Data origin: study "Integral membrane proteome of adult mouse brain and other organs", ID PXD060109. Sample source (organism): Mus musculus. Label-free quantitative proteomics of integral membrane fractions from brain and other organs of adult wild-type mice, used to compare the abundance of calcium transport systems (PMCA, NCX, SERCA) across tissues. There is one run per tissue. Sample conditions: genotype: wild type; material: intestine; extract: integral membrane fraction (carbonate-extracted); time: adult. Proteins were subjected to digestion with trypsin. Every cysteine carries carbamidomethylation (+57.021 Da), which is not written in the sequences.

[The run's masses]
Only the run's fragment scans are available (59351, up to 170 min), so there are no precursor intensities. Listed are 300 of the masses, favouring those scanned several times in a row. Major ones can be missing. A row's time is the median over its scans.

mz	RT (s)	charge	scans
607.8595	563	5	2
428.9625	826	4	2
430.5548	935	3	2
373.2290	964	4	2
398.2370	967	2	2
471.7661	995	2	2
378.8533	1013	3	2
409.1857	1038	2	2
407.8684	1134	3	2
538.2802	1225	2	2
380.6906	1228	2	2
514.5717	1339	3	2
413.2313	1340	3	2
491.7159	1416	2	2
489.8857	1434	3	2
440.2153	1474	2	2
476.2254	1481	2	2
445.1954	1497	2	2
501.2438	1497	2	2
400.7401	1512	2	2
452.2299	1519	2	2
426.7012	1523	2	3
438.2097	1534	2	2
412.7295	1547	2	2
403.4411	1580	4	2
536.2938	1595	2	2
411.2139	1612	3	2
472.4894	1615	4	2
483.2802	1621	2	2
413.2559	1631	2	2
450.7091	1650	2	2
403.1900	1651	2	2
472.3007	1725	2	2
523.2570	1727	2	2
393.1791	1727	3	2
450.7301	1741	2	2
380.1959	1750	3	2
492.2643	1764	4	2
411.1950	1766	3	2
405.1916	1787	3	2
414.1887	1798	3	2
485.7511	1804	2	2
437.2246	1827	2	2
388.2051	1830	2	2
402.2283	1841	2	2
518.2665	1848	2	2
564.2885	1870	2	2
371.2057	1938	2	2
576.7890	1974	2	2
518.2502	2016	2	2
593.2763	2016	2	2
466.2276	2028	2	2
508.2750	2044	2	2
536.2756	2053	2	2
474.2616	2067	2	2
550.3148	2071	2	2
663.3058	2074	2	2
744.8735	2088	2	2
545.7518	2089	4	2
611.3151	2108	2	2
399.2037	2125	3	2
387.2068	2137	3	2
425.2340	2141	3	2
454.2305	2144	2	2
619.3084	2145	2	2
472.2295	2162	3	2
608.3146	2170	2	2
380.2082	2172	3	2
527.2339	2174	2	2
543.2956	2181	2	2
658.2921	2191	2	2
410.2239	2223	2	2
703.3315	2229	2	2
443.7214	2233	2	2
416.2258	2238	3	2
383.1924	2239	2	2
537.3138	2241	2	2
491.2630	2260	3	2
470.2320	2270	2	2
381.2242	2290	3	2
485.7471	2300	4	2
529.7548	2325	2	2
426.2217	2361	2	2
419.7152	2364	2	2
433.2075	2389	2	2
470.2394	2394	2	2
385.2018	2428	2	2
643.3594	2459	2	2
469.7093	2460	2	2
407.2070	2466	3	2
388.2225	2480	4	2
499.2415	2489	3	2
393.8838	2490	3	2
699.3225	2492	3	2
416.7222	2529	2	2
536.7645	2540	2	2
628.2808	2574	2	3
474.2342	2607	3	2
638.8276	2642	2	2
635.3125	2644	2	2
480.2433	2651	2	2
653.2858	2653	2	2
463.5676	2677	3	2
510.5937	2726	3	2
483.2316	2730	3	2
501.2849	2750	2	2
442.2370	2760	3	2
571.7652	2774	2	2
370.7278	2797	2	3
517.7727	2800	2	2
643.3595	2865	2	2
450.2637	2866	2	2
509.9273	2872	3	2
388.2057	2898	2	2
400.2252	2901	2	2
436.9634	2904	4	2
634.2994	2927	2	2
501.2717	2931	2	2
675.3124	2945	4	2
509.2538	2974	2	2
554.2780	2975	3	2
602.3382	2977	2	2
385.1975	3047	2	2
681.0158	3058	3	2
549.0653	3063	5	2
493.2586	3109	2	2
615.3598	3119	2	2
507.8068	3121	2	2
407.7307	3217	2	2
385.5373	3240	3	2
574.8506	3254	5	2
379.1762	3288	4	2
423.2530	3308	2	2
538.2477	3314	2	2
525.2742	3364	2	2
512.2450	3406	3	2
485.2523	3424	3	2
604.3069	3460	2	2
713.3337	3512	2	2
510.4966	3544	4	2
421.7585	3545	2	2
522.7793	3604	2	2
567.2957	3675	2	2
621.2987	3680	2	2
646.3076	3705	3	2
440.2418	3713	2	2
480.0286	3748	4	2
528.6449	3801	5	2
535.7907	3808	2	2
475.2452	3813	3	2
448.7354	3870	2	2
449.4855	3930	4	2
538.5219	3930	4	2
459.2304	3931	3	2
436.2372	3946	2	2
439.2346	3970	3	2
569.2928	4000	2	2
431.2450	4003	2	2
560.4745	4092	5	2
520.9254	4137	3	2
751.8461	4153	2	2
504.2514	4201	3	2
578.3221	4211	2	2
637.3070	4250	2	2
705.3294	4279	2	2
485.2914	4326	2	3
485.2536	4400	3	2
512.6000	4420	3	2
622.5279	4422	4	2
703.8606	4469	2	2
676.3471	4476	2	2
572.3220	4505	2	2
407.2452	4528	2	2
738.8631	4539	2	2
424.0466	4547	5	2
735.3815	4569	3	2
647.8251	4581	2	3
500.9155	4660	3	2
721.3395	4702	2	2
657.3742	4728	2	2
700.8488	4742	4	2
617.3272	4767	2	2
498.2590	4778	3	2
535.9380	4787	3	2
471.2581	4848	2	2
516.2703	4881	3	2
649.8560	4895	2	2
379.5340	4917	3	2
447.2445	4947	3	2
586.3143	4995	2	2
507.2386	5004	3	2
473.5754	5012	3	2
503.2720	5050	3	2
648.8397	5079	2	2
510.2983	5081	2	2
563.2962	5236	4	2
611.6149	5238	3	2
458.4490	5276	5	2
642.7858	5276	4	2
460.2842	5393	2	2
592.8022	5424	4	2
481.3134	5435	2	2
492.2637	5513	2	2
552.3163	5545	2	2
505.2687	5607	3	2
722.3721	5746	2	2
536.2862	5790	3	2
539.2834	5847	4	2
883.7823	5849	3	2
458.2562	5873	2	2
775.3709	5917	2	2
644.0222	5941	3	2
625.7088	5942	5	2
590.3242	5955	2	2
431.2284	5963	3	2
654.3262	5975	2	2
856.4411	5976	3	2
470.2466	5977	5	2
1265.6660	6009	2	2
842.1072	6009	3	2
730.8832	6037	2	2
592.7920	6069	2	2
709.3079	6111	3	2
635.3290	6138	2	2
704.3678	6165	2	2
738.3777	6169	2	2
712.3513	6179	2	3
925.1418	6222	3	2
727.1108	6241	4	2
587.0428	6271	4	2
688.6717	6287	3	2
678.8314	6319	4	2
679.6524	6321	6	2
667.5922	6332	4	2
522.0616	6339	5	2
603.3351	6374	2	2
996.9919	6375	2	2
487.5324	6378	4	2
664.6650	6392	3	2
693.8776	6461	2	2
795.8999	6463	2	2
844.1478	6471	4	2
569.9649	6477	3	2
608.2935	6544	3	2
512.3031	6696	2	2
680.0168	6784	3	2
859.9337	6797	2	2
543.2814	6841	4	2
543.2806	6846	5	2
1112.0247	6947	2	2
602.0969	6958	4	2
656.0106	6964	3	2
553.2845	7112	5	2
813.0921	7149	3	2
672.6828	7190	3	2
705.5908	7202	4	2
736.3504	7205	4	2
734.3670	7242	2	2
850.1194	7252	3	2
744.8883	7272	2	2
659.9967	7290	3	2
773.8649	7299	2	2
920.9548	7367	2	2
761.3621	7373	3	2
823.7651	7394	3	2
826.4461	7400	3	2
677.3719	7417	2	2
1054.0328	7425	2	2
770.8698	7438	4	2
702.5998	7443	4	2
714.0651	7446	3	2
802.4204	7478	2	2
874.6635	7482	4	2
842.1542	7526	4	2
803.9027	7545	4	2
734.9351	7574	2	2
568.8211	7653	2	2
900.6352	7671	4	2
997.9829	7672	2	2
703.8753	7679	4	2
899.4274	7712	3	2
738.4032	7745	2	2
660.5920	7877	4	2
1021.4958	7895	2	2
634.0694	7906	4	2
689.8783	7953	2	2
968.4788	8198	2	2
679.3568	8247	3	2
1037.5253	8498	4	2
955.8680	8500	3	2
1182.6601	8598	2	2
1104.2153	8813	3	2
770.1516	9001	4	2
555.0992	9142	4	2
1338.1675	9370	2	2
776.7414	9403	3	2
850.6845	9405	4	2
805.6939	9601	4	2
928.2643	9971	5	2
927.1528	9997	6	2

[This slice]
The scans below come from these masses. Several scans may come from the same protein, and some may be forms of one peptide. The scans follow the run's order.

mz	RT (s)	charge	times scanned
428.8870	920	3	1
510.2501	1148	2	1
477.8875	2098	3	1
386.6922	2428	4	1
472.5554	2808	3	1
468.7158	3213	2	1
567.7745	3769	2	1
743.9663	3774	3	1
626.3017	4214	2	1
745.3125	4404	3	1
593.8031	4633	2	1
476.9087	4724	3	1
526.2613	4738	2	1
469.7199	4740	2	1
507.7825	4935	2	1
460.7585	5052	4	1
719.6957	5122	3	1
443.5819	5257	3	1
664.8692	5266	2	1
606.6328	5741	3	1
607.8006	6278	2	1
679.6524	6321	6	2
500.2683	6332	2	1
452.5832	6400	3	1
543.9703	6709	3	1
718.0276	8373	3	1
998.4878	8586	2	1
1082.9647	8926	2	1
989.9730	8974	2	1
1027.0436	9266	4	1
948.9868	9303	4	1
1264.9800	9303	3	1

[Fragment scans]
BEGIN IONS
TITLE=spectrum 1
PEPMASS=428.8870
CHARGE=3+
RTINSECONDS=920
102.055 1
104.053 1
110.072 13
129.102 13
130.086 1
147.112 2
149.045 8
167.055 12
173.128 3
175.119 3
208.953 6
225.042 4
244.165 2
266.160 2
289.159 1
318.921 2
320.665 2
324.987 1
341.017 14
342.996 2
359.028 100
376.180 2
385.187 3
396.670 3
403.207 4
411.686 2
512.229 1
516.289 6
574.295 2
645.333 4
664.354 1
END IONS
Ion assignments:
y1+ 175.119
y2+ 289.159
y3+ 403.207
y4+ 516.289
y5+ 645.333
y9++ 574.295
b2+ 266.160
b4+ 512.229
b5++ 320.665
b6++ 385.187
b6-H2O++ 376.180
E immonium 102.055
M immonium 104.053
H immonium 110.072
Likeliest peptide: HKMDKEINNR, probability 99%
Source protein: Phospholipid-transporting ATPase IC (Atp8b1, Q148W0)

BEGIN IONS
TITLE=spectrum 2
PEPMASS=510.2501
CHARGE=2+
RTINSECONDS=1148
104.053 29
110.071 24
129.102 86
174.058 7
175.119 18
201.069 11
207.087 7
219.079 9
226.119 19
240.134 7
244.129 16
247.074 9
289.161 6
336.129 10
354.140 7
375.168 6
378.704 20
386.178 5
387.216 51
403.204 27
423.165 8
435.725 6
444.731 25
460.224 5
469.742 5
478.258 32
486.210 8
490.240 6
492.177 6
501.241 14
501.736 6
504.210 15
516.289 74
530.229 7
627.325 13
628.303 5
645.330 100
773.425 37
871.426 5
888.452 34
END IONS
Relative to scan 1, this peptide measures about 265.15 Da lighter. The peaks in common include scan 1's y1+, y2+, y3+, y4+ and y5+. Moved by the same mass: scan 1's b4+ to 247.074 (b2+ here).
Ion assignments:
y1+ 175.119
y2+ 289.161
y3+ 403.204
y4+ 516.289
y5+ 645.330
y6+ 773.425
y6++ 387.216
y7+ 888.452
y7++ 444.731
b2+ 247.074
b3+ 375.168
b4+ 504.210
y3-NH3+ 386.178
y5-H2O+ 627.325
y5-NH3+ 628.303
y6-NH3++ 378.704
y7-NH3+ 871.426
y7-H2O++ 435.725
a2+ 219.079
precursor-H2O++ 501.241
precursor-NH3++ 501.736
int. DK 244.129
M immonium 104.053
Likeliest peptide: MDKEINNR, probability 99%
Source protein: Phospholipid-transporting ATPase IC (Atp8b1, Q148W0)

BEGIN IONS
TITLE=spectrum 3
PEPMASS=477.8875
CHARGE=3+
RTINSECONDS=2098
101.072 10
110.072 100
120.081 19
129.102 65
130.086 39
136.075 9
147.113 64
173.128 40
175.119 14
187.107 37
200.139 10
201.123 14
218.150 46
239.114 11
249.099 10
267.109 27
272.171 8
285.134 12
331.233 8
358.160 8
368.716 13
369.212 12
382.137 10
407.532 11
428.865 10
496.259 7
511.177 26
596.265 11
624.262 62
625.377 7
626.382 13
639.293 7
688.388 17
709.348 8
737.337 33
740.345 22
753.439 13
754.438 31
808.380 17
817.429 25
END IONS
Ion assignments:
y1+ 147.113
y10+++ 428.865
b2+ 285.134
b5+ 639.293
y1-H2O+ 129.102
y1-NH3+ 130.086
Q immonium 101.072
H immonium 110.072
F immonium 120.081
Likeliest peptide: FHEQPHFM[Oxidation]NTK, probability 90%
Source protein: Phospholipid-transporting ATPase IC (Atp8b1, Q148W0)
Looks chimeric with: HEDELLAK, charge 2, m/z 477.75; its peaks: y2+ 218.150, b2+ 267.109, y3+ 331.233, b3+ 382.137, b4+ 511.177, b5+ 624.262, y6+ 688.388, b7+ 808.380, y7+ 817.429

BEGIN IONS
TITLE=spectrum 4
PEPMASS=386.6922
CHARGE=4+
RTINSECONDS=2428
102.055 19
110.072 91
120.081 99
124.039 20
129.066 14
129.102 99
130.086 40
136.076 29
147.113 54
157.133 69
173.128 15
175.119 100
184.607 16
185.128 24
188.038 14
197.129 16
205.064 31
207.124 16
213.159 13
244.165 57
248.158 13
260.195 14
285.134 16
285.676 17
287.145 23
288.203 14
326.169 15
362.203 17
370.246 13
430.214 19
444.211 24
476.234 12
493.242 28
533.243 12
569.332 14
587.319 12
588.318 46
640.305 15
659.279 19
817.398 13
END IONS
Ion assignments:
y1+ 147.113
y2+ 248.158
y3+ 362.203
y4+ 493.242
y5+ 640.305
y1-H2O+ 129.102
y1-NH3+ 130.086
b7-NH3++ 444.211
E immonium 102.055
H immonium 110.072
F immonium 120.081
Likeliest peptide: KFHEQPHFMNTK, probability 90%
Source protein: Phospholipid-transporting ATPase IC (Atp8b1, Q148W0)

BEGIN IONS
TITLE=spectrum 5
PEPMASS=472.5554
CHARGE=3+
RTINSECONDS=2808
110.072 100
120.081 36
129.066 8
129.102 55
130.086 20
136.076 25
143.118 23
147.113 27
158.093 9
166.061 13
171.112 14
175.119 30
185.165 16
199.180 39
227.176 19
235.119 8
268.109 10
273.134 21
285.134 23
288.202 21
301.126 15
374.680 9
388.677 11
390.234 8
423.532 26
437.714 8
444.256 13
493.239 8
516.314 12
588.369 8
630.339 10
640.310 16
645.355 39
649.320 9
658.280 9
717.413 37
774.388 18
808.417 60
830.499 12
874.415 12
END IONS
Relative to scan 3, this peptide measures about 16.00 Da lighter. The peaks in common include scan 3's b2+ and y1+. Shifted by that mass, divided by the ion's charge: scan 3's y10+++ to 423.532.
Ion assignments:
y1+ 147.113
y4+ 493.239
y5+ 640.310
y7+ 874.415
y7++ 437.714
y10+++ 423.532
b2+ 285.134
b6++ 388.677
y1-H2O+ 129.102
y1-NH3+ 130.086
H immonium 110.072
F immonium 120.081
Likeliest peptide: FHEQPHFMNTK, probability 99%
Source protein: Phospholipid-transporting ATPase IC (Atp8b1, Q148W0)
Looks chimeric with: HYEVEIR, charge 2, m/z 473.24; its peaks: y1+ 175.119, y2+ 288.202, b2+ 301.126, y4+ 516.314, y5+ 645.355, b5+ 658.280, y6+ 808.417

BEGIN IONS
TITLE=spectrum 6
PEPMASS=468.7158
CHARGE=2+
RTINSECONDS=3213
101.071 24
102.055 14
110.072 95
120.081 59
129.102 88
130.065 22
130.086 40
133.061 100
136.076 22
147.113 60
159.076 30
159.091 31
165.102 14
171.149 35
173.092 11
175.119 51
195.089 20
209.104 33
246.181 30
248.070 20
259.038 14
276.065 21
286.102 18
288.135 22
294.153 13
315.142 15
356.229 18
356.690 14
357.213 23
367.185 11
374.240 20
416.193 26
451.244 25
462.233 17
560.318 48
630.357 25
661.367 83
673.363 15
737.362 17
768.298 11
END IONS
Ion assignments:
y1+ 147.113
y2+ 246.181
y3+ 374.240
y4+ 560.318
y5+ 661.367
b2+ 276.065
y1-H2O+ 129.102
y1-NH3+ 130.086
y3-H2O+ 356.229
y3-NH3+ 357.213
a2+ 248.070
int. TWQ 416.193
Q immonium 101.071
W immonium 159.091
Likeliest peptide: DCTWQVK, probability 99%
Source protein: Phospholipid-transporting ATPase IC (Atp8b1, Q148W0)

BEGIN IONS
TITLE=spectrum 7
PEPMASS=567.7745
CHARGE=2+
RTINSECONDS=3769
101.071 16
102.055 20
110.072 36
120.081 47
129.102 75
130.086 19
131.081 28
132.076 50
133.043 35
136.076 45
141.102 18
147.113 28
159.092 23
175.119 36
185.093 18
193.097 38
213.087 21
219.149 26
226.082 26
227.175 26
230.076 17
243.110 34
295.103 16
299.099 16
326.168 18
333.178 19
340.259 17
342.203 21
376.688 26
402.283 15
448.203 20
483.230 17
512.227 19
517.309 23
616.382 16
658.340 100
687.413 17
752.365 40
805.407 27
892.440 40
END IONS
Ion assignments:
y1+ 147.113
y3+ 333.178
y4+ 448.203
y6+ 658.340
y7+ 805.407
y8+ 892.440
b2+ 243.110
y1-H2O+ 129.102
y1-NH3+ 130.086
b2-NH3+ 226.082
int. PLD 326.168
Q immonium 101.071
F immonium 120.081
Likeliest peptide: NQSFPLDADK, probability 99%
Source protein: Phospholipid-transporting ATPase IC (Atp8b1, Q148W0)

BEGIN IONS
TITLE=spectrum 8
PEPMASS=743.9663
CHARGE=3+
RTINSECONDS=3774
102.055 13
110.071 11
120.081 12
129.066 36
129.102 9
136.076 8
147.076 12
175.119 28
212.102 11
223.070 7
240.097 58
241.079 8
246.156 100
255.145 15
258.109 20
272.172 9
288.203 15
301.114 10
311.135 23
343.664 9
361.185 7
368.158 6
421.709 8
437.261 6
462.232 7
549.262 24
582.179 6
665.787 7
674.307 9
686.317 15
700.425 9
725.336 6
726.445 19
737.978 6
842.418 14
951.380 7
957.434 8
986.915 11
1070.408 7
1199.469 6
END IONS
Ion assignments:
y1+ 175.119
y2+ 246.156
y3+ 361.185
y4+ 462.232
y5+ 549.262
y6+ 686.317
y6++ 343.664
y8+ 842.418
y8++ 421.709
y9+ 957.434
y12++ 674.307
y18++ 951.380
b2+ 258.109
y7-H2O+ 725.336
y12-NH3++ 665.787
b2-H2O+ 240.097
b2-NH3+ 241.079
b3-H2O+ 311.135
b4-H2O+ 368.158
a1+ 102.055
int. AG 129.066
int. AGGD 301.114
H immonium 110.071
F immonium 120.081
Likeliest peptide: EQAGGDATENFEDVGHSTDAR, carrying an aluminium ion in place of three protons (+23.958 Da) at an undetermined site, probability 90%
Source protein: Cytochrome b5 (Cyb5a, P56395)

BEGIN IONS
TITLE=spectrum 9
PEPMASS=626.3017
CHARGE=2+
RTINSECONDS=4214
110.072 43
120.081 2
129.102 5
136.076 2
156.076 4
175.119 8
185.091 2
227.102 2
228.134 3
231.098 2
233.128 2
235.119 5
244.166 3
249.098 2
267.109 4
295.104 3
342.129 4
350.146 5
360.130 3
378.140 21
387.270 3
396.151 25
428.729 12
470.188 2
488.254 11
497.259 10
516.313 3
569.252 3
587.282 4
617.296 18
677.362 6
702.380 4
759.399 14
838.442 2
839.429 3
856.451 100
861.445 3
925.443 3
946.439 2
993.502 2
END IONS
Ion assignments:
y1+ 175.119
y3+ 387.270
y4+ 516.313
y6+ 702.380
y7+ 759.399
y8+ 856.451
y8++ 428.729
y9+ 993.502
y9++ 497.259
b3+ 396.151
y8-H2O+ 838.442
y8-NH3+ 839.429
y9-H2O++ 488.254
b3-H2O+ 378.140
a2+ 231.098
precursor-H2O++ 617.296
int. HP 235.119
int. EH-H2O 249.098
int. EH 267.109
int. PGGEE 470.188
int. PGGEEV 569.252
H immonium 110.072
Likeliest peptide: EEHPGGEEVLR, probability 99%
Source protein: Cytochrome b5 (Cyb5a, P56395)

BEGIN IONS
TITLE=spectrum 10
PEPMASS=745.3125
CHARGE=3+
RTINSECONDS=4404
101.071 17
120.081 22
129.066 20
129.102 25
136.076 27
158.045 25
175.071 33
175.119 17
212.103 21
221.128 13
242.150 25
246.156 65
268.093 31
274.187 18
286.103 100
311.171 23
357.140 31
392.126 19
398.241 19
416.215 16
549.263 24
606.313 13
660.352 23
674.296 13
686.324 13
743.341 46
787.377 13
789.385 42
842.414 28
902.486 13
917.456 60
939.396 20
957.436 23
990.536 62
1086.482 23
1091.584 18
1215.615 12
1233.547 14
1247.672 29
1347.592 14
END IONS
Relative to scan 8, this peptide measures about 4.04 Da heavier. The peaks in common include scan 8's y1+, y2+, y5+, y6+, y8+, y9+ and y12++.
Ion assignments:
y1+ 175.119
y2+ 246.156
y5+ 549.263
y6+ 686.324
y7+ 743.341
y8+ 842.414
y9+ 957.436
y10+ 1086.482
y11+ 1233.547
y12+ 1347.592
y12++ 674.296
y18++ 939.396
b1+ 158.045
b2+ 286.103
b3+ 357.140
b2-H2O+ 268.093
int. AG 129.066
Q immonium 101.071
F immonium 120.081
Likeliest peptide: [Formyl]-EQAGGDATENFEDVGHSTDAR, probability 90%
Source protein: Cytochrome b5 (Cyb5a, P56395)

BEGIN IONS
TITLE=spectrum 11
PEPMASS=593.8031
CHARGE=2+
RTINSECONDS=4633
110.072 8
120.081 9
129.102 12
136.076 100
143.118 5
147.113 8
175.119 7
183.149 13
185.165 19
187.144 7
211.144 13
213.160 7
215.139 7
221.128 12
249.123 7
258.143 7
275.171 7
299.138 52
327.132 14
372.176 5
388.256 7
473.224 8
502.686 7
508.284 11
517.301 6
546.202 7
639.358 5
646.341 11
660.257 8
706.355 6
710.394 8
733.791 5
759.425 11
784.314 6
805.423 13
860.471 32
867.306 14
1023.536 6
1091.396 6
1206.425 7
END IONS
Ion assignments:
y1+ 147.113
y2+ 275.171
y3+ 388.256
y4+ 517.301
y5+ 646.341
y6+ 759.425
y7+ 860.471
y8+ 1023.536
b2+ 327.132
y1-H2O+ 129.102
y2-NH3+ 258.143
a2+ 299.138
int. TL-CO 187.144
int. TL 215.139
int. LEE 372.176
int. TLEE 473.224
Y immonium 136.076
Likeliest peptide: YYTLEEIQK, probability 99%
Source protein: Cytochrome b5 (Cyb5a, P56395)

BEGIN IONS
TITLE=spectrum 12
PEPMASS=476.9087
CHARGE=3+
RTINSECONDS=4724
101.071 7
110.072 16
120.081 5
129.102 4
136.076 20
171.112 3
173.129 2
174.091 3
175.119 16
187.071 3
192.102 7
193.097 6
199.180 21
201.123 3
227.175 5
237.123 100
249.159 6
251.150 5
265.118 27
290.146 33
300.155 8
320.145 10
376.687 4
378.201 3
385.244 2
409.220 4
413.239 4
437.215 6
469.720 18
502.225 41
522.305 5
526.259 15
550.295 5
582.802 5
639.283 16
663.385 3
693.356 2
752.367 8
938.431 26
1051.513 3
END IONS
Ion assignments:
y1+ 175.119
y2+ 290.146
y4+ 502.225
y5+ 639.283
y5++ 320.145
y6+ 752.367
y6++ 376.687
y8+ 938.431
y8++ 469.720
y9+ 1051.513
y9++ 526.259
y10++ 582.802
b2+ 265.118
b3+ 378.201
a2+ 237.123
int. IG 171.112
int. GE 187.071
int. II-CO 199.180
int. II 227.175
int. LH 251.150
int. IGE 300.155
int. IIGE 413.239
int. GELH 437.215
H immonium 110.072
Y immonium 136.076
Likeliest peptide: TYIIGELHPDDR, probability 99%
Source protein: Cytochrome b5 (Cyb5a, P56395)

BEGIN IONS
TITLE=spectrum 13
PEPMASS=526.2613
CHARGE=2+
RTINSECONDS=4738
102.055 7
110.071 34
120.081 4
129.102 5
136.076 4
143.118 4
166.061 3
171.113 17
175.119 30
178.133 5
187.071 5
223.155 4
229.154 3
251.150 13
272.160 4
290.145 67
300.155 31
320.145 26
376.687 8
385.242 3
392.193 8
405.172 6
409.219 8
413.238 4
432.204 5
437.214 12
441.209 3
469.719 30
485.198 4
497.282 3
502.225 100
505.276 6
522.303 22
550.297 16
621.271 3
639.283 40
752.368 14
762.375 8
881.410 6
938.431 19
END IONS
Compared with scan 12, the neutral mass is about 377.20 Da lighter. Shared peaks include that scan's y2+, y4+, y5+, y5++, y6+, y6++, y8+ and y8++.
Ion assignments:
y1+ 175.119
y2+ 290.145
y3+ 405.172
y4+ 502.225
y5+ 639.283
y5++ 320.145
y6+ 752.368
y6++ 376.687
y7+ 881.410
y7++ 441.209
y8+ 938.431
y8++ 469.719
b2+ 171.113
b3+ 300.155
b4+ 413.238
b5+ 550.297
b7+ 762.375
y4-NH3+ 485.198
y5-H2O+ 621.271
y7-H2O++ 432.204
a2+ 143.118
a3+ 272.160
a4+ 385.242
a5+ 522.303
int. GE 187.071
int. LH-CO 223.155
int. LH 251.150
int. GELH 437.214
E immonium 102.055
H immonium 110.071
Likeliest peptide: IGELHPDDR, probability 99%
Source protein: Cytochrome b5 (Cyb5a, P56395)

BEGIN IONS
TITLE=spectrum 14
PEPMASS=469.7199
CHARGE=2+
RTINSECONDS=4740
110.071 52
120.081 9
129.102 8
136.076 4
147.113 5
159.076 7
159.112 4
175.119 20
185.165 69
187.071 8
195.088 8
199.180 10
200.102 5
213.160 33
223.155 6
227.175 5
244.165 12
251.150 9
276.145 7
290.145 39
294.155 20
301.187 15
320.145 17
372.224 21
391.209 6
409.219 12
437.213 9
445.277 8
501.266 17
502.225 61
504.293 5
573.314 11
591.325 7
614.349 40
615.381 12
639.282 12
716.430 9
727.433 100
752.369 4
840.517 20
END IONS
Relative to scan 13, the neutral mass is about 113.08 Da lighter. The peaks in common include that scan's y1+, y2+, y4+, y5+, y5++ and y6+. Shifted by that mass: scan 13's b3+ to 187.071 (b2+ here), b5+ to 437.213 (b4+ here).
Ion assignments:
y1+ 175.119
y2+ 290.145
y4+ 502.225
y5+ 639.282
y5++ 320.145
y6+ 752.369
b2+ 187.071
b4+ 437.213
a2+ 159.076
a4+ 409.219
H immonium 110.071
Likeliest peptide: GELHPDDR, probability 98%
Source protein: Cytochrome b5 (Cyb5a, P56395)

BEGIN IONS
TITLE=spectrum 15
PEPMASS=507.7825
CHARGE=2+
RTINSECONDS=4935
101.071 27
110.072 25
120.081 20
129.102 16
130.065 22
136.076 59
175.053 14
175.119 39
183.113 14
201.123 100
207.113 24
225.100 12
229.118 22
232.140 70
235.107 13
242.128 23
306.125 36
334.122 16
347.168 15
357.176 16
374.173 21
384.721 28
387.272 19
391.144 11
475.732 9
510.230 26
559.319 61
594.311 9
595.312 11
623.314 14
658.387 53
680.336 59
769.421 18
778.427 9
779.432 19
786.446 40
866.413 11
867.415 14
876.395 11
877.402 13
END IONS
Ion assignments:
y1+ 175.119
y3+ 387.272
y5+ 559.319
y6+ 658.387
y7+ 786.446
b2+ 229.118
b3+ 357.176
y7-NH3+ 769.421
y7-H2O++ 384.721
a2+ 201.123
Q immonium 101.071
Likeliest peptide: DIQVGDVIR, probability 99%
Source protein: Phospholipid-transporting ATPase IC (Atp8b1, Q148W0)
Looks chimeric with: M[Oxidation]WGLYDGR, charge 2, m/z 507.23; its peaks: y2+ 232.140, b2+ 334.122, y3+ 347.168, b3+ 391.144, y4+ 510.230, y5+ 623.314, y6+ 680.336, y7+ 866.413

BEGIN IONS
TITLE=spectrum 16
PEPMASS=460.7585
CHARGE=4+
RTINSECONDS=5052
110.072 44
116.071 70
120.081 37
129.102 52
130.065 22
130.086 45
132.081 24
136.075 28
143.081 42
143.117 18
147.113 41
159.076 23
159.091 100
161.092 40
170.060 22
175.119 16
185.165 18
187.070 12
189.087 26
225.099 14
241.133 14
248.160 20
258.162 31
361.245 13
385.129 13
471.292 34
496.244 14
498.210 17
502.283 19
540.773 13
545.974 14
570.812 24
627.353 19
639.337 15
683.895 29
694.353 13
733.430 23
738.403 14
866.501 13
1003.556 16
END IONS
Ion assignments:
y1+ 147.113
y2+ 248.160
y3+ 361.245
y5+ 639.337
y6+ 738.403
y7+ 866.501
y8+ 1003.556
y8++ 502.283
y9++ 570.812
y10++ 627.353
y11++ 683.895
y12++ 733.430
b2+ 189.087
y1-H2O+ 129.102
y1-NH3+ 130.086
y2-NH3++ 116.071
a2+ 161.092
H immonium 110.072
Y immonium 136.075
W immonium 159.091
Likeliest peptide: STWVILHHKVYDLTK, probability 99%
Source protein: Cytochrome b5 (Cyb5a, P56395)

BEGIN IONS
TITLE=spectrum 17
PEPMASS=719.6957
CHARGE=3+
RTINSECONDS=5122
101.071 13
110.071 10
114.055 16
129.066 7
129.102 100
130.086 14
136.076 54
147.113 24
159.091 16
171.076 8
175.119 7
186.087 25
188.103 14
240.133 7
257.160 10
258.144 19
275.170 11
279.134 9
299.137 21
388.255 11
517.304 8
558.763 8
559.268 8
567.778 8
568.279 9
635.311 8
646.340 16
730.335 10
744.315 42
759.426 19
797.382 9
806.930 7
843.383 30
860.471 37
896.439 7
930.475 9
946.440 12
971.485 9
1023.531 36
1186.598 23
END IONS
Relative to scan 11, the neutral mass is about 970.47 Da heavier. The peaks in common include scan 11's y1+, y2+, y3+, y4+, y5+, y6+, y7+ and y8+.
Ion assignments:
y1+ 147.113
y2+ 275.170
y3+ 388.255
y4+ 517.304
y5+ 646.340
y6+ 759.426
y7+ 860.471
y8+ 1023.531
y9+ 1186.598
b1+ 114.055
b2+ 171.076
b3+ 299.137
b7+ 744.315
b8+ 843.383
b9+ 971.485
b10++ 567.778
y1-H2O+ 129.102
y1-NH3+ 130.086
y2-H2O+ 257.160
y2-NH3+ 258.144
b10-H2O++ 558.763
b10-NH3++ 559.268
int. GQ 186.087
Q immonium 101.071
Y immonium 136.076
b10++ iso1 568.279
Likeliest peptide: [Acetyl]-AGQSDKDVKYYTLEEIQK, probability 99%
Source protein: Cytochrome b5 (Cyb5a, P56395)

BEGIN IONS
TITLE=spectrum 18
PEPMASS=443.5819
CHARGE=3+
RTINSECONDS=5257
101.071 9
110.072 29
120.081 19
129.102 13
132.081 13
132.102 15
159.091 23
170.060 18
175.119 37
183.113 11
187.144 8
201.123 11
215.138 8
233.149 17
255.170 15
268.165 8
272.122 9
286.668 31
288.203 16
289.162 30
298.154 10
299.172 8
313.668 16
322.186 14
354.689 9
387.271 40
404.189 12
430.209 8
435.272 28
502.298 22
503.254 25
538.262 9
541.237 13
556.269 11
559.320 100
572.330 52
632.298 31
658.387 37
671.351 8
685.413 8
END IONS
Compared with scan 15, the neutral mass is about 314.17 Da heavier. The peaks in common include that scan's y1+, y3+, y5+ and y6+. Moved by the same mass: that scan's b3+ to 671.351 (b5+ here).
Ion assignments:
y1+ 175.119
y2+ 288.203
y3+ 387.271
y4+ 502.298
y5+ 559.320
y6+ 658.387
b3+ 430.209
b5+ 671.351
b2-NH3+ 298.154
int. VGD 272.122
Q immonium 101.071
W immonium 159.091
Likeliest peptide: WKDIQVGDVIR, probability 99%
Source protein: Phospholipid-transporting ATPase IC (Atp8b1, Q148W0)

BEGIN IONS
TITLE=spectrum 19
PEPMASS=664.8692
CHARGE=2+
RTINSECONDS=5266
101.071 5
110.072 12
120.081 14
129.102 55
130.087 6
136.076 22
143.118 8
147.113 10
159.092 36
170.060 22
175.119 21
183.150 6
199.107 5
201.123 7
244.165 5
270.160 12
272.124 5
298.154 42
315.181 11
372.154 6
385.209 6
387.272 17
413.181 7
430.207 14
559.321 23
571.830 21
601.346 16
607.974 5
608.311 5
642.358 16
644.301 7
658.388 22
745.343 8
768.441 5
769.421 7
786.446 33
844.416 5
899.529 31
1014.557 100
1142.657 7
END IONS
The same neutral mass as scan 18, in a different charge state and at about the same time. Recurring here: scan 18's b3+, y1+, y3+, y5+ and y6+.
Ion assignments:
y1+ 175.119
y3+ 387.272
y5+ 559.321
y6+ 658.388
y7+ 786.446
y8+ 899.529
y9+ 1014.557
y10+ 1142.657
y10++ 571.830
b2+ 315.181
b3+ 430.207
y7-H2O+ 768.441
y7-NH3+ 769.421
y7-NH3++ 385.209
b2-NH3+ 298.154
b3-NH3+ 413.181
int. VGD 272.124
Q immonium 101.071
W immonium 159.092
Likeliest peptide: WKDIQVGDVIR, probability 99%
Source protein: Phospholipid-transporting ATPase IC (Atp8b1, Q148W0)

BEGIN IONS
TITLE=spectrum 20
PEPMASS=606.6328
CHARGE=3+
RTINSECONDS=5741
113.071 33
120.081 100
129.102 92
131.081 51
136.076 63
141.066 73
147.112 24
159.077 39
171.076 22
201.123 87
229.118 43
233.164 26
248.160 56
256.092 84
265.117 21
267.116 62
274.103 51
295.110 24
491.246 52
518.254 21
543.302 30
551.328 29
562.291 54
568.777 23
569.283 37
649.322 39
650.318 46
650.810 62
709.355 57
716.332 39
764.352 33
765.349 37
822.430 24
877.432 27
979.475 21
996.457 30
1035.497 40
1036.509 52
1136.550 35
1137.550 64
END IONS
Ion assignments:
y1+ 147.112
y2+ 248.160
y5+ 491.246
y6+ 562.291
y7+ 709.355
y8+ 822.430
b9+ 996.457
y1-H2O+ 129.102
F immonium 120.081
Likeliest peptide: NTDVCHGLVIFAGADTK, probability 90%
Source protein: Phospholipid-transporting ATPase IC (Atp8b1, Q148W0)
Looks chimeric with: GTDIMYTGTLDCWRK, charge 3, m/z 606.28; its peaks: b2+ 159.077, b3+ 274.103, y4+ 649.322, y5+ 764.352, y6+ 877.432, y8+ 1035.497, y9+ 1136.550

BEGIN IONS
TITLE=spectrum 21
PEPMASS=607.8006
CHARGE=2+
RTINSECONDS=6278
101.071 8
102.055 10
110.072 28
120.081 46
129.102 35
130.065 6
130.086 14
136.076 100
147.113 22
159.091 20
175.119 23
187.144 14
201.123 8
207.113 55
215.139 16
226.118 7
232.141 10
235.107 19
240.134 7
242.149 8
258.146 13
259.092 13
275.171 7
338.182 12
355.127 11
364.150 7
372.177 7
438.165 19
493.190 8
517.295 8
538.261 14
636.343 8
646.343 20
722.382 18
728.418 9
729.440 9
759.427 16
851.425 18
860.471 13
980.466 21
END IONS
Compared with scan 11, this peptide measures about 28.00 Da heavier. Shared peaks include that scan's y1+, y2+, y4+, y5+, y6+ and y7+. Moved by the same mass: scan 11's b2+ to 355.127.
Ion assignments:
y1+ 147.113
y2+ 275.171
y4+ 517.295
y5+ 646.343
y6+ 759.427
y7+ 860.471
b2+ 355.127
y1-H2O+ 129.102
y1-NH3+ 130.086
y2-NH3+ 258.146
b3-H2O+ 438.165
int. LEE 372.177
Q immonium 101.071
E immonium 102.055
Y immonium 136.076
Likeliest peptide: [Formyl]-YYTLEEIQK, probability 85%
Source protein: Cytochrome b5 (Cyb5a, P56395)

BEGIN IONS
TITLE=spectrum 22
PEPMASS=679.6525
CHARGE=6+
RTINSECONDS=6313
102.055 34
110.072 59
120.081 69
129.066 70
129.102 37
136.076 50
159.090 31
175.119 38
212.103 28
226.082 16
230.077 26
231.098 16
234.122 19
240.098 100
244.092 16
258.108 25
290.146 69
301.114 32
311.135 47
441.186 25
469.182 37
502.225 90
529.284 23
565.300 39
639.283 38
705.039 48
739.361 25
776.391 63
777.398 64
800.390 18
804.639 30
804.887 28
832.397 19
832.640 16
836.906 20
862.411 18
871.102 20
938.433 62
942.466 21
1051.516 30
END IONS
Against scan 12, the neutral mass is about 2644.17 Da heavier. The peaks in common include that scan's y1+, y2+, y4+, y5+, y8+ and y9+.
Ion assignments:
y1+ 175.119
y2+ 290.146
y4+ 502.225
y5+ 639.283
y8+ 938.433
y9+ 1051.516
y18+++ 705.039
b2+ 258.108
b2-H2O+ 240.098
b3-H2O+ 311.135
a1+ 102.055
int. AG 129.066
int. EN-H2O 226.082
int. GGD 230.077
int. TE 231.098
int. EN 244.092
int. AGGD 301.114
H immonium 110.072
F immonium 120.081
Y immonium 136.076
Likeliest peptide: EQAGGDATENFEDVGHSTDARELSKTYIIGELHPDDR, probability 60%
Source protein: Cytochrome b5 (Cyb5a, P56395), if the peptide is right

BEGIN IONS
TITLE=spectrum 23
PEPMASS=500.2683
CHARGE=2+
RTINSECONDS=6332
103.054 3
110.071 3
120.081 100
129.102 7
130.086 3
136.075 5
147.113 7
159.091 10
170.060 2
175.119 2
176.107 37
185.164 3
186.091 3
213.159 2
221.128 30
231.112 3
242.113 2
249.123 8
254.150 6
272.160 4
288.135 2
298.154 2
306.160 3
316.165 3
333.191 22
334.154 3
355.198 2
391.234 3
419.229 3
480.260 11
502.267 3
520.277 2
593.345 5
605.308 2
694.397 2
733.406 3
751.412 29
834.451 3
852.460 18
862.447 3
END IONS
Ion assignments:
y1+ 147.113
y2+ 333.191
y3+ 480.260
y4+ 593.345
y5+ 694.397
y6+ 751.412
y7+ 852.460
b2+ 249.123
b5+ 520.277
y1-H2O+ 129.102
y1-NH3+ 130.086
y2-NH3+ 316.165
y6-H2O+ 733.406
y7-H2O+ 834.451
b2-H2O+ 231.112
b3-H2O+ 288.135
b5-H2O+ 502.267
a2+ 221.128
int. GTL-H2O 254.150
int. GTL 272.160
int. FW-CO 306.160
int. FW 334.154
int. GTLF 419.229
F immonium 120.081
W immonium 159.091
Likeliest peptide: FTGTLFWK, probability 99%
Source protein: Phospholipid-transporting ATPase IC (Atp8b1, Q148W0)

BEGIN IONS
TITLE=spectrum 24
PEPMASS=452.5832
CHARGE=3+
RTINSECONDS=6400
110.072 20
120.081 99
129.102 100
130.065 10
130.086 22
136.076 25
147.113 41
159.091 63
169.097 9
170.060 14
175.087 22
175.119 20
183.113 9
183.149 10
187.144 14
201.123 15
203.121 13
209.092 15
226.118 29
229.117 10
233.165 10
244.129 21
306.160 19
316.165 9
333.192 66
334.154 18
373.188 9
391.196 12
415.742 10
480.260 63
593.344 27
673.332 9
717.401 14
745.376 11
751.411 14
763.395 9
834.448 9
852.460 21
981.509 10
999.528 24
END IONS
Compared with scan 23, the neutral mass is about 356.21 Da heavier. Shared peaks include that scan's y1+, y2+, y3+, y4+, y6+ and y7+.
Ion assignments:
y1+ 147.113
y2+ 333.192
y3+ 480.260
y4+ 593.344
y6+ 751.411
y7+ 852.460
y8+ 999.528
b2+ 229.117
b7+ 763.395
y1-H2O+ 129.102
y1-NH3+ 130.086
y2-NH3+ 316.165
y7-H2O+ 834.448
y8-H2O+ 981.509
b4-NH3++ 244.129
a2+ 201.123
int. FW-CO 306.160
int. FW 334.154
int. DKF 391.196
F immonium 120.081
W immonium 159.091
Likeliest peptide: LDKFTGTLFWK, probability 99%
Source protein: Phospholipid-transporting ATPase IC (Atp8b1, Q148W0)

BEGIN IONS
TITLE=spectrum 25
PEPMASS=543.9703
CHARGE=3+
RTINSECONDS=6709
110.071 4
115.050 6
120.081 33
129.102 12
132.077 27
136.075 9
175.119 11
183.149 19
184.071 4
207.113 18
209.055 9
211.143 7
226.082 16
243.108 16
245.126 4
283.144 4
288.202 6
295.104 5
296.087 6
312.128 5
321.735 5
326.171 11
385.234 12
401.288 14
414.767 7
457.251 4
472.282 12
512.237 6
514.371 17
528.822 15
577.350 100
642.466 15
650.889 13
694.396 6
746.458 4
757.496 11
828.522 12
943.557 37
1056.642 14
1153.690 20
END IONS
Relative to scan 7, the neutral mass is about 495.35 Da heavier. The peaks in common include that scan's b2+. Moved by the same mass: that scan's y1+ to 642.466 (y5+ here), y3+ to 828.522 (y7+ here), y4+ to 943.557 (y8+ here), y6+ to 1153.690 (y10+ here).
Ion assignments:
y1+ 175.119
y2+ 288.202
y3+ 401.288
y4+ 514.371
y5+ 642.466
y5++ 321.735
y6+ 757.496
y7+ 828.522
y7++ 414.767
y8+ 943.557
y8++ 472.282
y9+ 1056.642
y9++ 528.822
y10+ 1153.690
y10++ 577.350
y11++ 650.889
y12++ 694.396
b2+ 243.108
b2-NH3+ 226.082
b3-H2O+ 312.128
int. PL-CO 183.149
int. PL 211.143
int. FP 245.126
int. PLD 326.171
int. PLDAD 512.237
F immonium 120.081
Likeliest peptide: NQSFPLDADKILLR, probability 99%
Source protein: Phospholipid-transporting ATPase IC (Atp8b1, Q148W0)

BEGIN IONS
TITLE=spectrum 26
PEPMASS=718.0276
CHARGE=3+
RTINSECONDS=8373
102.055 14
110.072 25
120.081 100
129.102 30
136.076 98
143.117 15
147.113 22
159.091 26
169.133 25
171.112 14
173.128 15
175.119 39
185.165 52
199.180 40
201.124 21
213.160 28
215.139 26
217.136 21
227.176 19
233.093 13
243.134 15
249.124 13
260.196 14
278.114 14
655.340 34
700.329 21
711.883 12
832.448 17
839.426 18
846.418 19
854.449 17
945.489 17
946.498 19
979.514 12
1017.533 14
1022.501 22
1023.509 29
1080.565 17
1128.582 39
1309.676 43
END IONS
Ion assignments:
y1+ 175.119
y6+ 854.449
y10+ 1309.676
y10++ 655.340
y11++ 711.883
b2+ 278.114
E immonium 102.055
F immonium 120.081
Y immonium 136.076
Likeliest peptide: YNGFTFLPMNLFEQFKR, probability 90%
Source protein: Phospholipid-transporting ATPase IC (Atp8b1, Q148W0)

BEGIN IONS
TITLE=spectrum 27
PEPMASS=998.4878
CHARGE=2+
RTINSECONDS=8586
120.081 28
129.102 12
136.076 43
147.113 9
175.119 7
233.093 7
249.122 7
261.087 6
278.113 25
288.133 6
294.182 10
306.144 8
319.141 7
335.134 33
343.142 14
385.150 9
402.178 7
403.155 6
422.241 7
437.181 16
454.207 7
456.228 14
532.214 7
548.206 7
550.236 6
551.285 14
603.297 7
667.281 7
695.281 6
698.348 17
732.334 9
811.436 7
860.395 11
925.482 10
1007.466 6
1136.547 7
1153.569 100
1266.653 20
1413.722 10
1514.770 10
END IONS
Relative to scan 26, the neutral mass is about 156.10 Da lighter. Recurring here: that scan's b2+. Shifted by that mass: that scan's y6+ to 698.348 (y5+ here), y10+ to 1153.569 (y9+ here).
Ion assignments:
y1+ 147.113
y2+ 294.182
y3+ 422.241
y4+ 551.285
y5+ 698.348
y6+ 811.436
y7+ 925.482
y9+ 1153.569
y10+ 1266.653
y11+ 1413.722
y12+ 1514.770
b2+ 278.113
b3+ 335.134
y1-H2O+ 129.102
y9-NH3+ 1136.547
b2-NH3+ 261.087
int. FT 249.122
int. GFT-H2O 288.133
int. GFT 306.144
int. NGF 319.141
int. PMN 343.142
int. LPMN 456.228
int. PMNLF 603.297
int. PMNLFE 732.334
F immonium 120.081
Y immonium 136.076
Likeliest peptide: YNGFTFLPMNLFEQFK, probability 99%
Source protein: Phospholipid-transporting ATPase IC (Atp8b1, Q148W0)

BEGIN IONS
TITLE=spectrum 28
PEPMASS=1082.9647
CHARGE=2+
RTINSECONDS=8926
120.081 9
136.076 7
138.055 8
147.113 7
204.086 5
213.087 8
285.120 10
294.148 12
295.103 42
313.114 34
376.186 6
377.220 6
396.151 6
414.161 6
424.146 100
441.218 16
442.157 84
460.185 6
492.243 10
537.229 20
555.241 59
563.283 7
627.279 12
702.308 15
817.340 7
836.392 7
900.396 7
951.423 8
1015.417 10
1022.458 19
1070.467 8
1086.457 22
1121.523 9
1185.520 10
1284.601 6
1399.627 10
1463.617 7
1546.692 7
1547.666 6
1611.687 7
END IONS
Ion assignments: nothing assigned
Likeliest peptide: none found

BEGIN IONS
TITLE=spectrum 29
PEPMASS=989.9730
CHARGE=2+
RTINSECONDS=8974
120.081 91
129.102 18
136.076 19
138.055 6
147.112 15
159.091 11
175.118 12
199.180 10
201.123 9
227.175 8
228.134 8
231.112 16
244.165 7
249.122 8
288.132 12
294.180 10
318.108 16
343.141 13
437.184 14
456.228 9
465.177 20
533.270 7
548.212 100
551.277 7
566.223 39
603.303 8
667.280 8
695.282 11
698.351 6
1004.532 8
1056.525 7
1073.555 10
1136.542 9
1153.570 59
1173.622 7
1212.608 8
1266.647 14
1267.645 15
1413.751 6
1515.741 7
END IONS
Compared with scan 27, this peptide measures about 17.03 Da lighter. The peaks in common include that scan's y1+, y2+, y4+, y5+, y9+, y10+ and y11+. Moved by the same mass: scan 27's b3+ to 318.108.
Ion assignments:
y1+ 147.112
y2+ 294.180
y4+ 551.277
y5+ 698.351
y8+ 1056.525
y9+ 1153.570
y10+ 1266.647
y11+ 1413.751
b3+ 318.108
b4+ 465.177
b5+ 566.223
y1-H2O+ 129.102
y4-H2O+ 533.270
y9-NH3+ 1136.542
b5-H2O+ 548.212
b6-H2O+ 695.282
a4+ 437.184
int. NL 228.134
int. FT-H2O 231.112
int. FT 249.122
int. PMN 343.141
int. LPMN 456.228
F immonium 120.081
Y immonium 136.076
y10+ iso1 1267.645
Likeliest peptide: YN[Ammonia-loss]GFTFLPMNLFEQFK, probability 70%
Source protein: Phospholipid-transporting ATPase IC (Atp8b1, Q148W0), if the peptide is right

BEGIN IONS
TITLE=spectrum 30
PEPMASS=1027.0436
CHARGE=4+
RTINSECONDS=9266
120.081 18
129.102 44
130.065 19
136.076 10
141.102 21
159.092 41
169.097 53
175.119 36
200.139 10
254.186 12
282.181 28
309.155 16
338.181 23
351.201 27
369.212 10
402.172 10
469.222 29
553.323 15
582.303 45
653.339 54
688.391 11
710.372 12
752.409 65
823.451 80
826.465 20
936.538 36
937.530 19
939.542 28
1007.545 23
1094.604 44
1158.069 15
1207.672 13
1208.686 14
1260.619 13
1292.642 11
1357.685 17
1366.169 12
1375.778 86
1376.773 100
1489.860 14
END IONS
Ion assignments:
y1+ 175.119
y2+ 338.181
y3+ 469.222
y4+ 582.303
y5+ 653.339
y6+ 752.409
y7+ 823.451
y8+ 936.538
y10+ 1094.604
y11+ 1207.672
y13+ 1375.778
y13++ 688.391
b8+ 826.465
b9+ 939.542
b21-NH3++ 1158.069
int. PA-CO 141.102
int. PA 169.097
int. AK 200.139
int. IPA 282.181
int. PAIS 369.212
Y immonium 136.076
W immonium 159.092
y11+ iso1 1208.686
y13+ iso1 1376.773
Likeliest peptide: IAKPSDTLITTVESNSSWWTNWVIPAISALAVALMYR, probability 90%
Source protein: Cytochrome b5 (Cyb5a, P56395)

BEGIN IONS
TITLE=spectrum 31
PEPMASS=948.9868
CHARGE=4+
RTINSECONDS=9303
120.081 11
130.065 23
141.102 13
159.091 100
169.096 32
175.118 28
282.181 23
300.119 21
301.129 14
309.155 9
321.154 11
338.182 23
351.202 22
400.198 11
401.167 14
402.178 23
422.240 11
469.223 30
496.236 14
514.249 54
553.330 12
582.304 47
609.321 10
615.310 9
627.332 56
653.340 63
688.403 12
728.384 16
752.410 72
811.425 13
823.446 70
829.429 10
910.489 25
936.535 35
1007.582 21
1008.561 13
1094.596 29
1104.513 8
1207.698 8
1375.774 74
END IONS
Against scan 30, this peptide measures about 312.23 Da lighter. The peaks in common include that scan's y5+, y6+, y7+, y8+, y10+, y11+, y13+ and y13++. Shifted by that mass: that scan's b8+ to 514.249 (b5+ here).
Ion assignments:
y1+ 175.118
y2+ 338.182
y3+ 469.223
y4+ 582.304
y5+ 653.340
y6+ 752.410
y7+ 823.446
y8+ 936.535
y9+ 1007.582
y10+ 1094.596
y11+ 1207.698
y13+ 1375.774
y13++ 688.403
b3+ 300.119
b4+ 401.167
b5+ 514.249
b6+ 627.332
b7+ 728.384
b8+ 829.429
y2-NH3+ 321.154
b5-H2O+ 496.236
b6-H2O+ 609.321
b8-H2O+ 811.425
b9-H2O+ 910.489
int. PA-CO 141.102
int. PA 169.096
int. IPA 282.181
int. NW 301.129
int. NWV 400.198
int. WTN 402.178
int. PAISAL 553.330
W immonium 159.091
Likeliest peptide: PSDTLITTVESNSSWWTNWVIPAISALAVALMYR, probability 99%
Source protein: Cytochrome b5 (Cyb5a, P56395)

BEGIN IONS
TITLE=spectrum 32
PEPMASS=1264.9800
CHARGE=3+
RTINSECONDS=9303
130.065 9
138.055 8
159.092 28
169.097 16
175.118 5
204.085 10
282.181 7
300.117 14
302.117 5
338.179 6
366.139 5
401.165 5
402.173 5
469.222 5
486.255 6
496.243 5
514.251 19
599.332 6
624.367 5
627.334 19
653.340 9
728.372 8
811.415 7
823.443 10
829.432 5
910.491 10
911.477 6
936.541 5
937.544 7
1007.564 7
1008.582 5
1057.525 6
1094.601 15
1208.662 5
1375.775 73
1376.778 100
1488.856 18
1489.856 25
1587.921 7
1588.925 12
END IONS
Same neutral mass as scan 31, in a different charge state and at about the same time. Recurring here: that scan's y2+, y3+, y5+, y7+, y8+, y9+, y10+ and y13+.
Ion assignments:
y1+ 175.118
y2+ 338.179
y3+ 469.222
y5+ 653.340
y7+ 823.443
y8+ 936.541
y9+ 1007.564
y10+ 1094.601
y13+ 1375.775
y14+ 1488.856
y15+ 1587.921
b3+ 300.117
b4+ 401.165
b5+ 514.251
b6+ 627.334
b7+ 728.372
b8+ 829.432
b10+ 1057.525
b5-H2O+ 496.243
b8-H2O+ 811.415
b9-H2O+ 910.491
a5+ 486.255
int. PA 169.097
int. IPA 282.181
int. WTN 402.173
W immonium 159.092
y13+ iso1 1376.778
y14+ iso1 1489.856
y15+ iso1 1588.925
Likeliest peptide: PSDTLITTVESNSSWWTNWVIPAISALAVALMYR, probability 99%
Source protein: Cytochrome b5 (Cyb5a, P56395)

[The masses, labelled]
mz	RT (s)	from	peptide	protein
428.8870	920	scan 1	HKMDKEINNR	Atp8b1
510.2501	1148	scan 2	MDKEINNR	Atp8b1
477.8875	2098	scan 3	FHEQPHFM[Oxidation]NTK	Atp8b1
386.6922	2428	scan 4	KFHEQPHFMNTK	Atp8b1
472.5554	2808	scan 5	FHEQPHFMNTK	Atp8b1
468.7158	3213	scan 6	DCTWQVK	Atp8b1
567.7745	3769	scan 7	NQSFPLDADK	Atp8b1
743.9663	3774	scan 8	EQAGGDATENFEDVGHSTDAR with an aluminium ion in place of three protons (+23.958 Da); the site is not settled	Cyb5a
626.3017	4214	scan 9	EEHPGGEEVLR	Cyb5a
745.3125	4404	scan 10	[Formyl]-EQAGGDATENFEDVGHSTDAR	Cyb5a
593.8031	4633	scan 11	YYTLEEIQK	Cyb5a
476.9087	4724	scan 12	TYIIGELHPDDR	Cyb5a
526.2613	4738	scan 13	IGELHPDDR	Cyb5a
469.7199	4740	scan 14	GELHPDDR	Cyb5a
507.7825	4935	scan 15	DIQVGDVIR	Atp8b1
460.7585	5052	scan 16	STWVILHHKVYDLTK	Cyb5a
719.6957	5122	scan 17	[Acetyl]-AGQSDKDVKYYTLEEIQK	Cyb5a
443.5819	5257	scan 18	WKDIQVGDVIR	Atp8b1
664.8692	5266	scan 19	WKDIQVGDVIR	Atp8b1
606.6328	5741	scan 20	NTDVCHGLVIFAGADTK	Atp8b1
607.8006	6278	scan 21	[Formyl]-YYTLEEIQK	Cyb5a
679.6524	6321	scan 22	EQAGGDATENFEDVGHSTDARELSKTYIIGELHPDDR (uncertain)	Cyb5a, if the peptide is right
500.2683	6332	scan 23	FTGTLFWK	Atp8b1
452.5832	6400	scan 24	LDKFTGTLFWK	Atp8b1
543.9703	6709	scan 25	NQSFPLDADKILLR	Atp8b1
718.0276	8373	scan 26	YNGFTFLPMNLFEQFKR	Atp8b1
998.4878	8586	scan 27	YNGFTFLPMNLFEQFK	Atp8b1
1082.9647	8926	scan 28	unknown	-
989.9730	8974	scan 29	YN[Ammonia-loss]GFTFLPMNLFEQFK (uncertain)	Atp8b1, if the peptide is right
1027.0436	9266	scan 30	IAKPSDTLITTVESNSSWWTNWVIPAISALAVALMYR	Cyb5a
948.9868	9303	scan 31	PSDTLITTVESNSSWWTNWVIPAISALAVALMYR	Cyb5a
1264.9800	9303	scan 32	PSDTLITTVESNSSWWTNWVIPAISALAVALMYR	Cyb5a

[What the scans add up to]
- Scans 1, 2, 3, 4, 5, 6, 7, 15, 18, 19, 20, 23, 24, 25, 26 and 27: 14 peptides of Phospholipid-transporting ATPase IC (Atp8b1, Q148W0). These scans cover residues 61-67, 72-83, 102-118, 167-176, 191-201, 272-296 and 302-318 of its 1251 residues. Scan 29 may belong here too.
- Scans 8, 9, 10, 11, 12, 13, 14, 16, 17, 21, 30, 31 and 32: 10 peptides of Cytochrome b5 (Cyb5a, P56395). These scans cover residues 2-19, 25-39, 42-73, 78-89 and 92-128 of its 134 residues. Scan 22 may belong here too.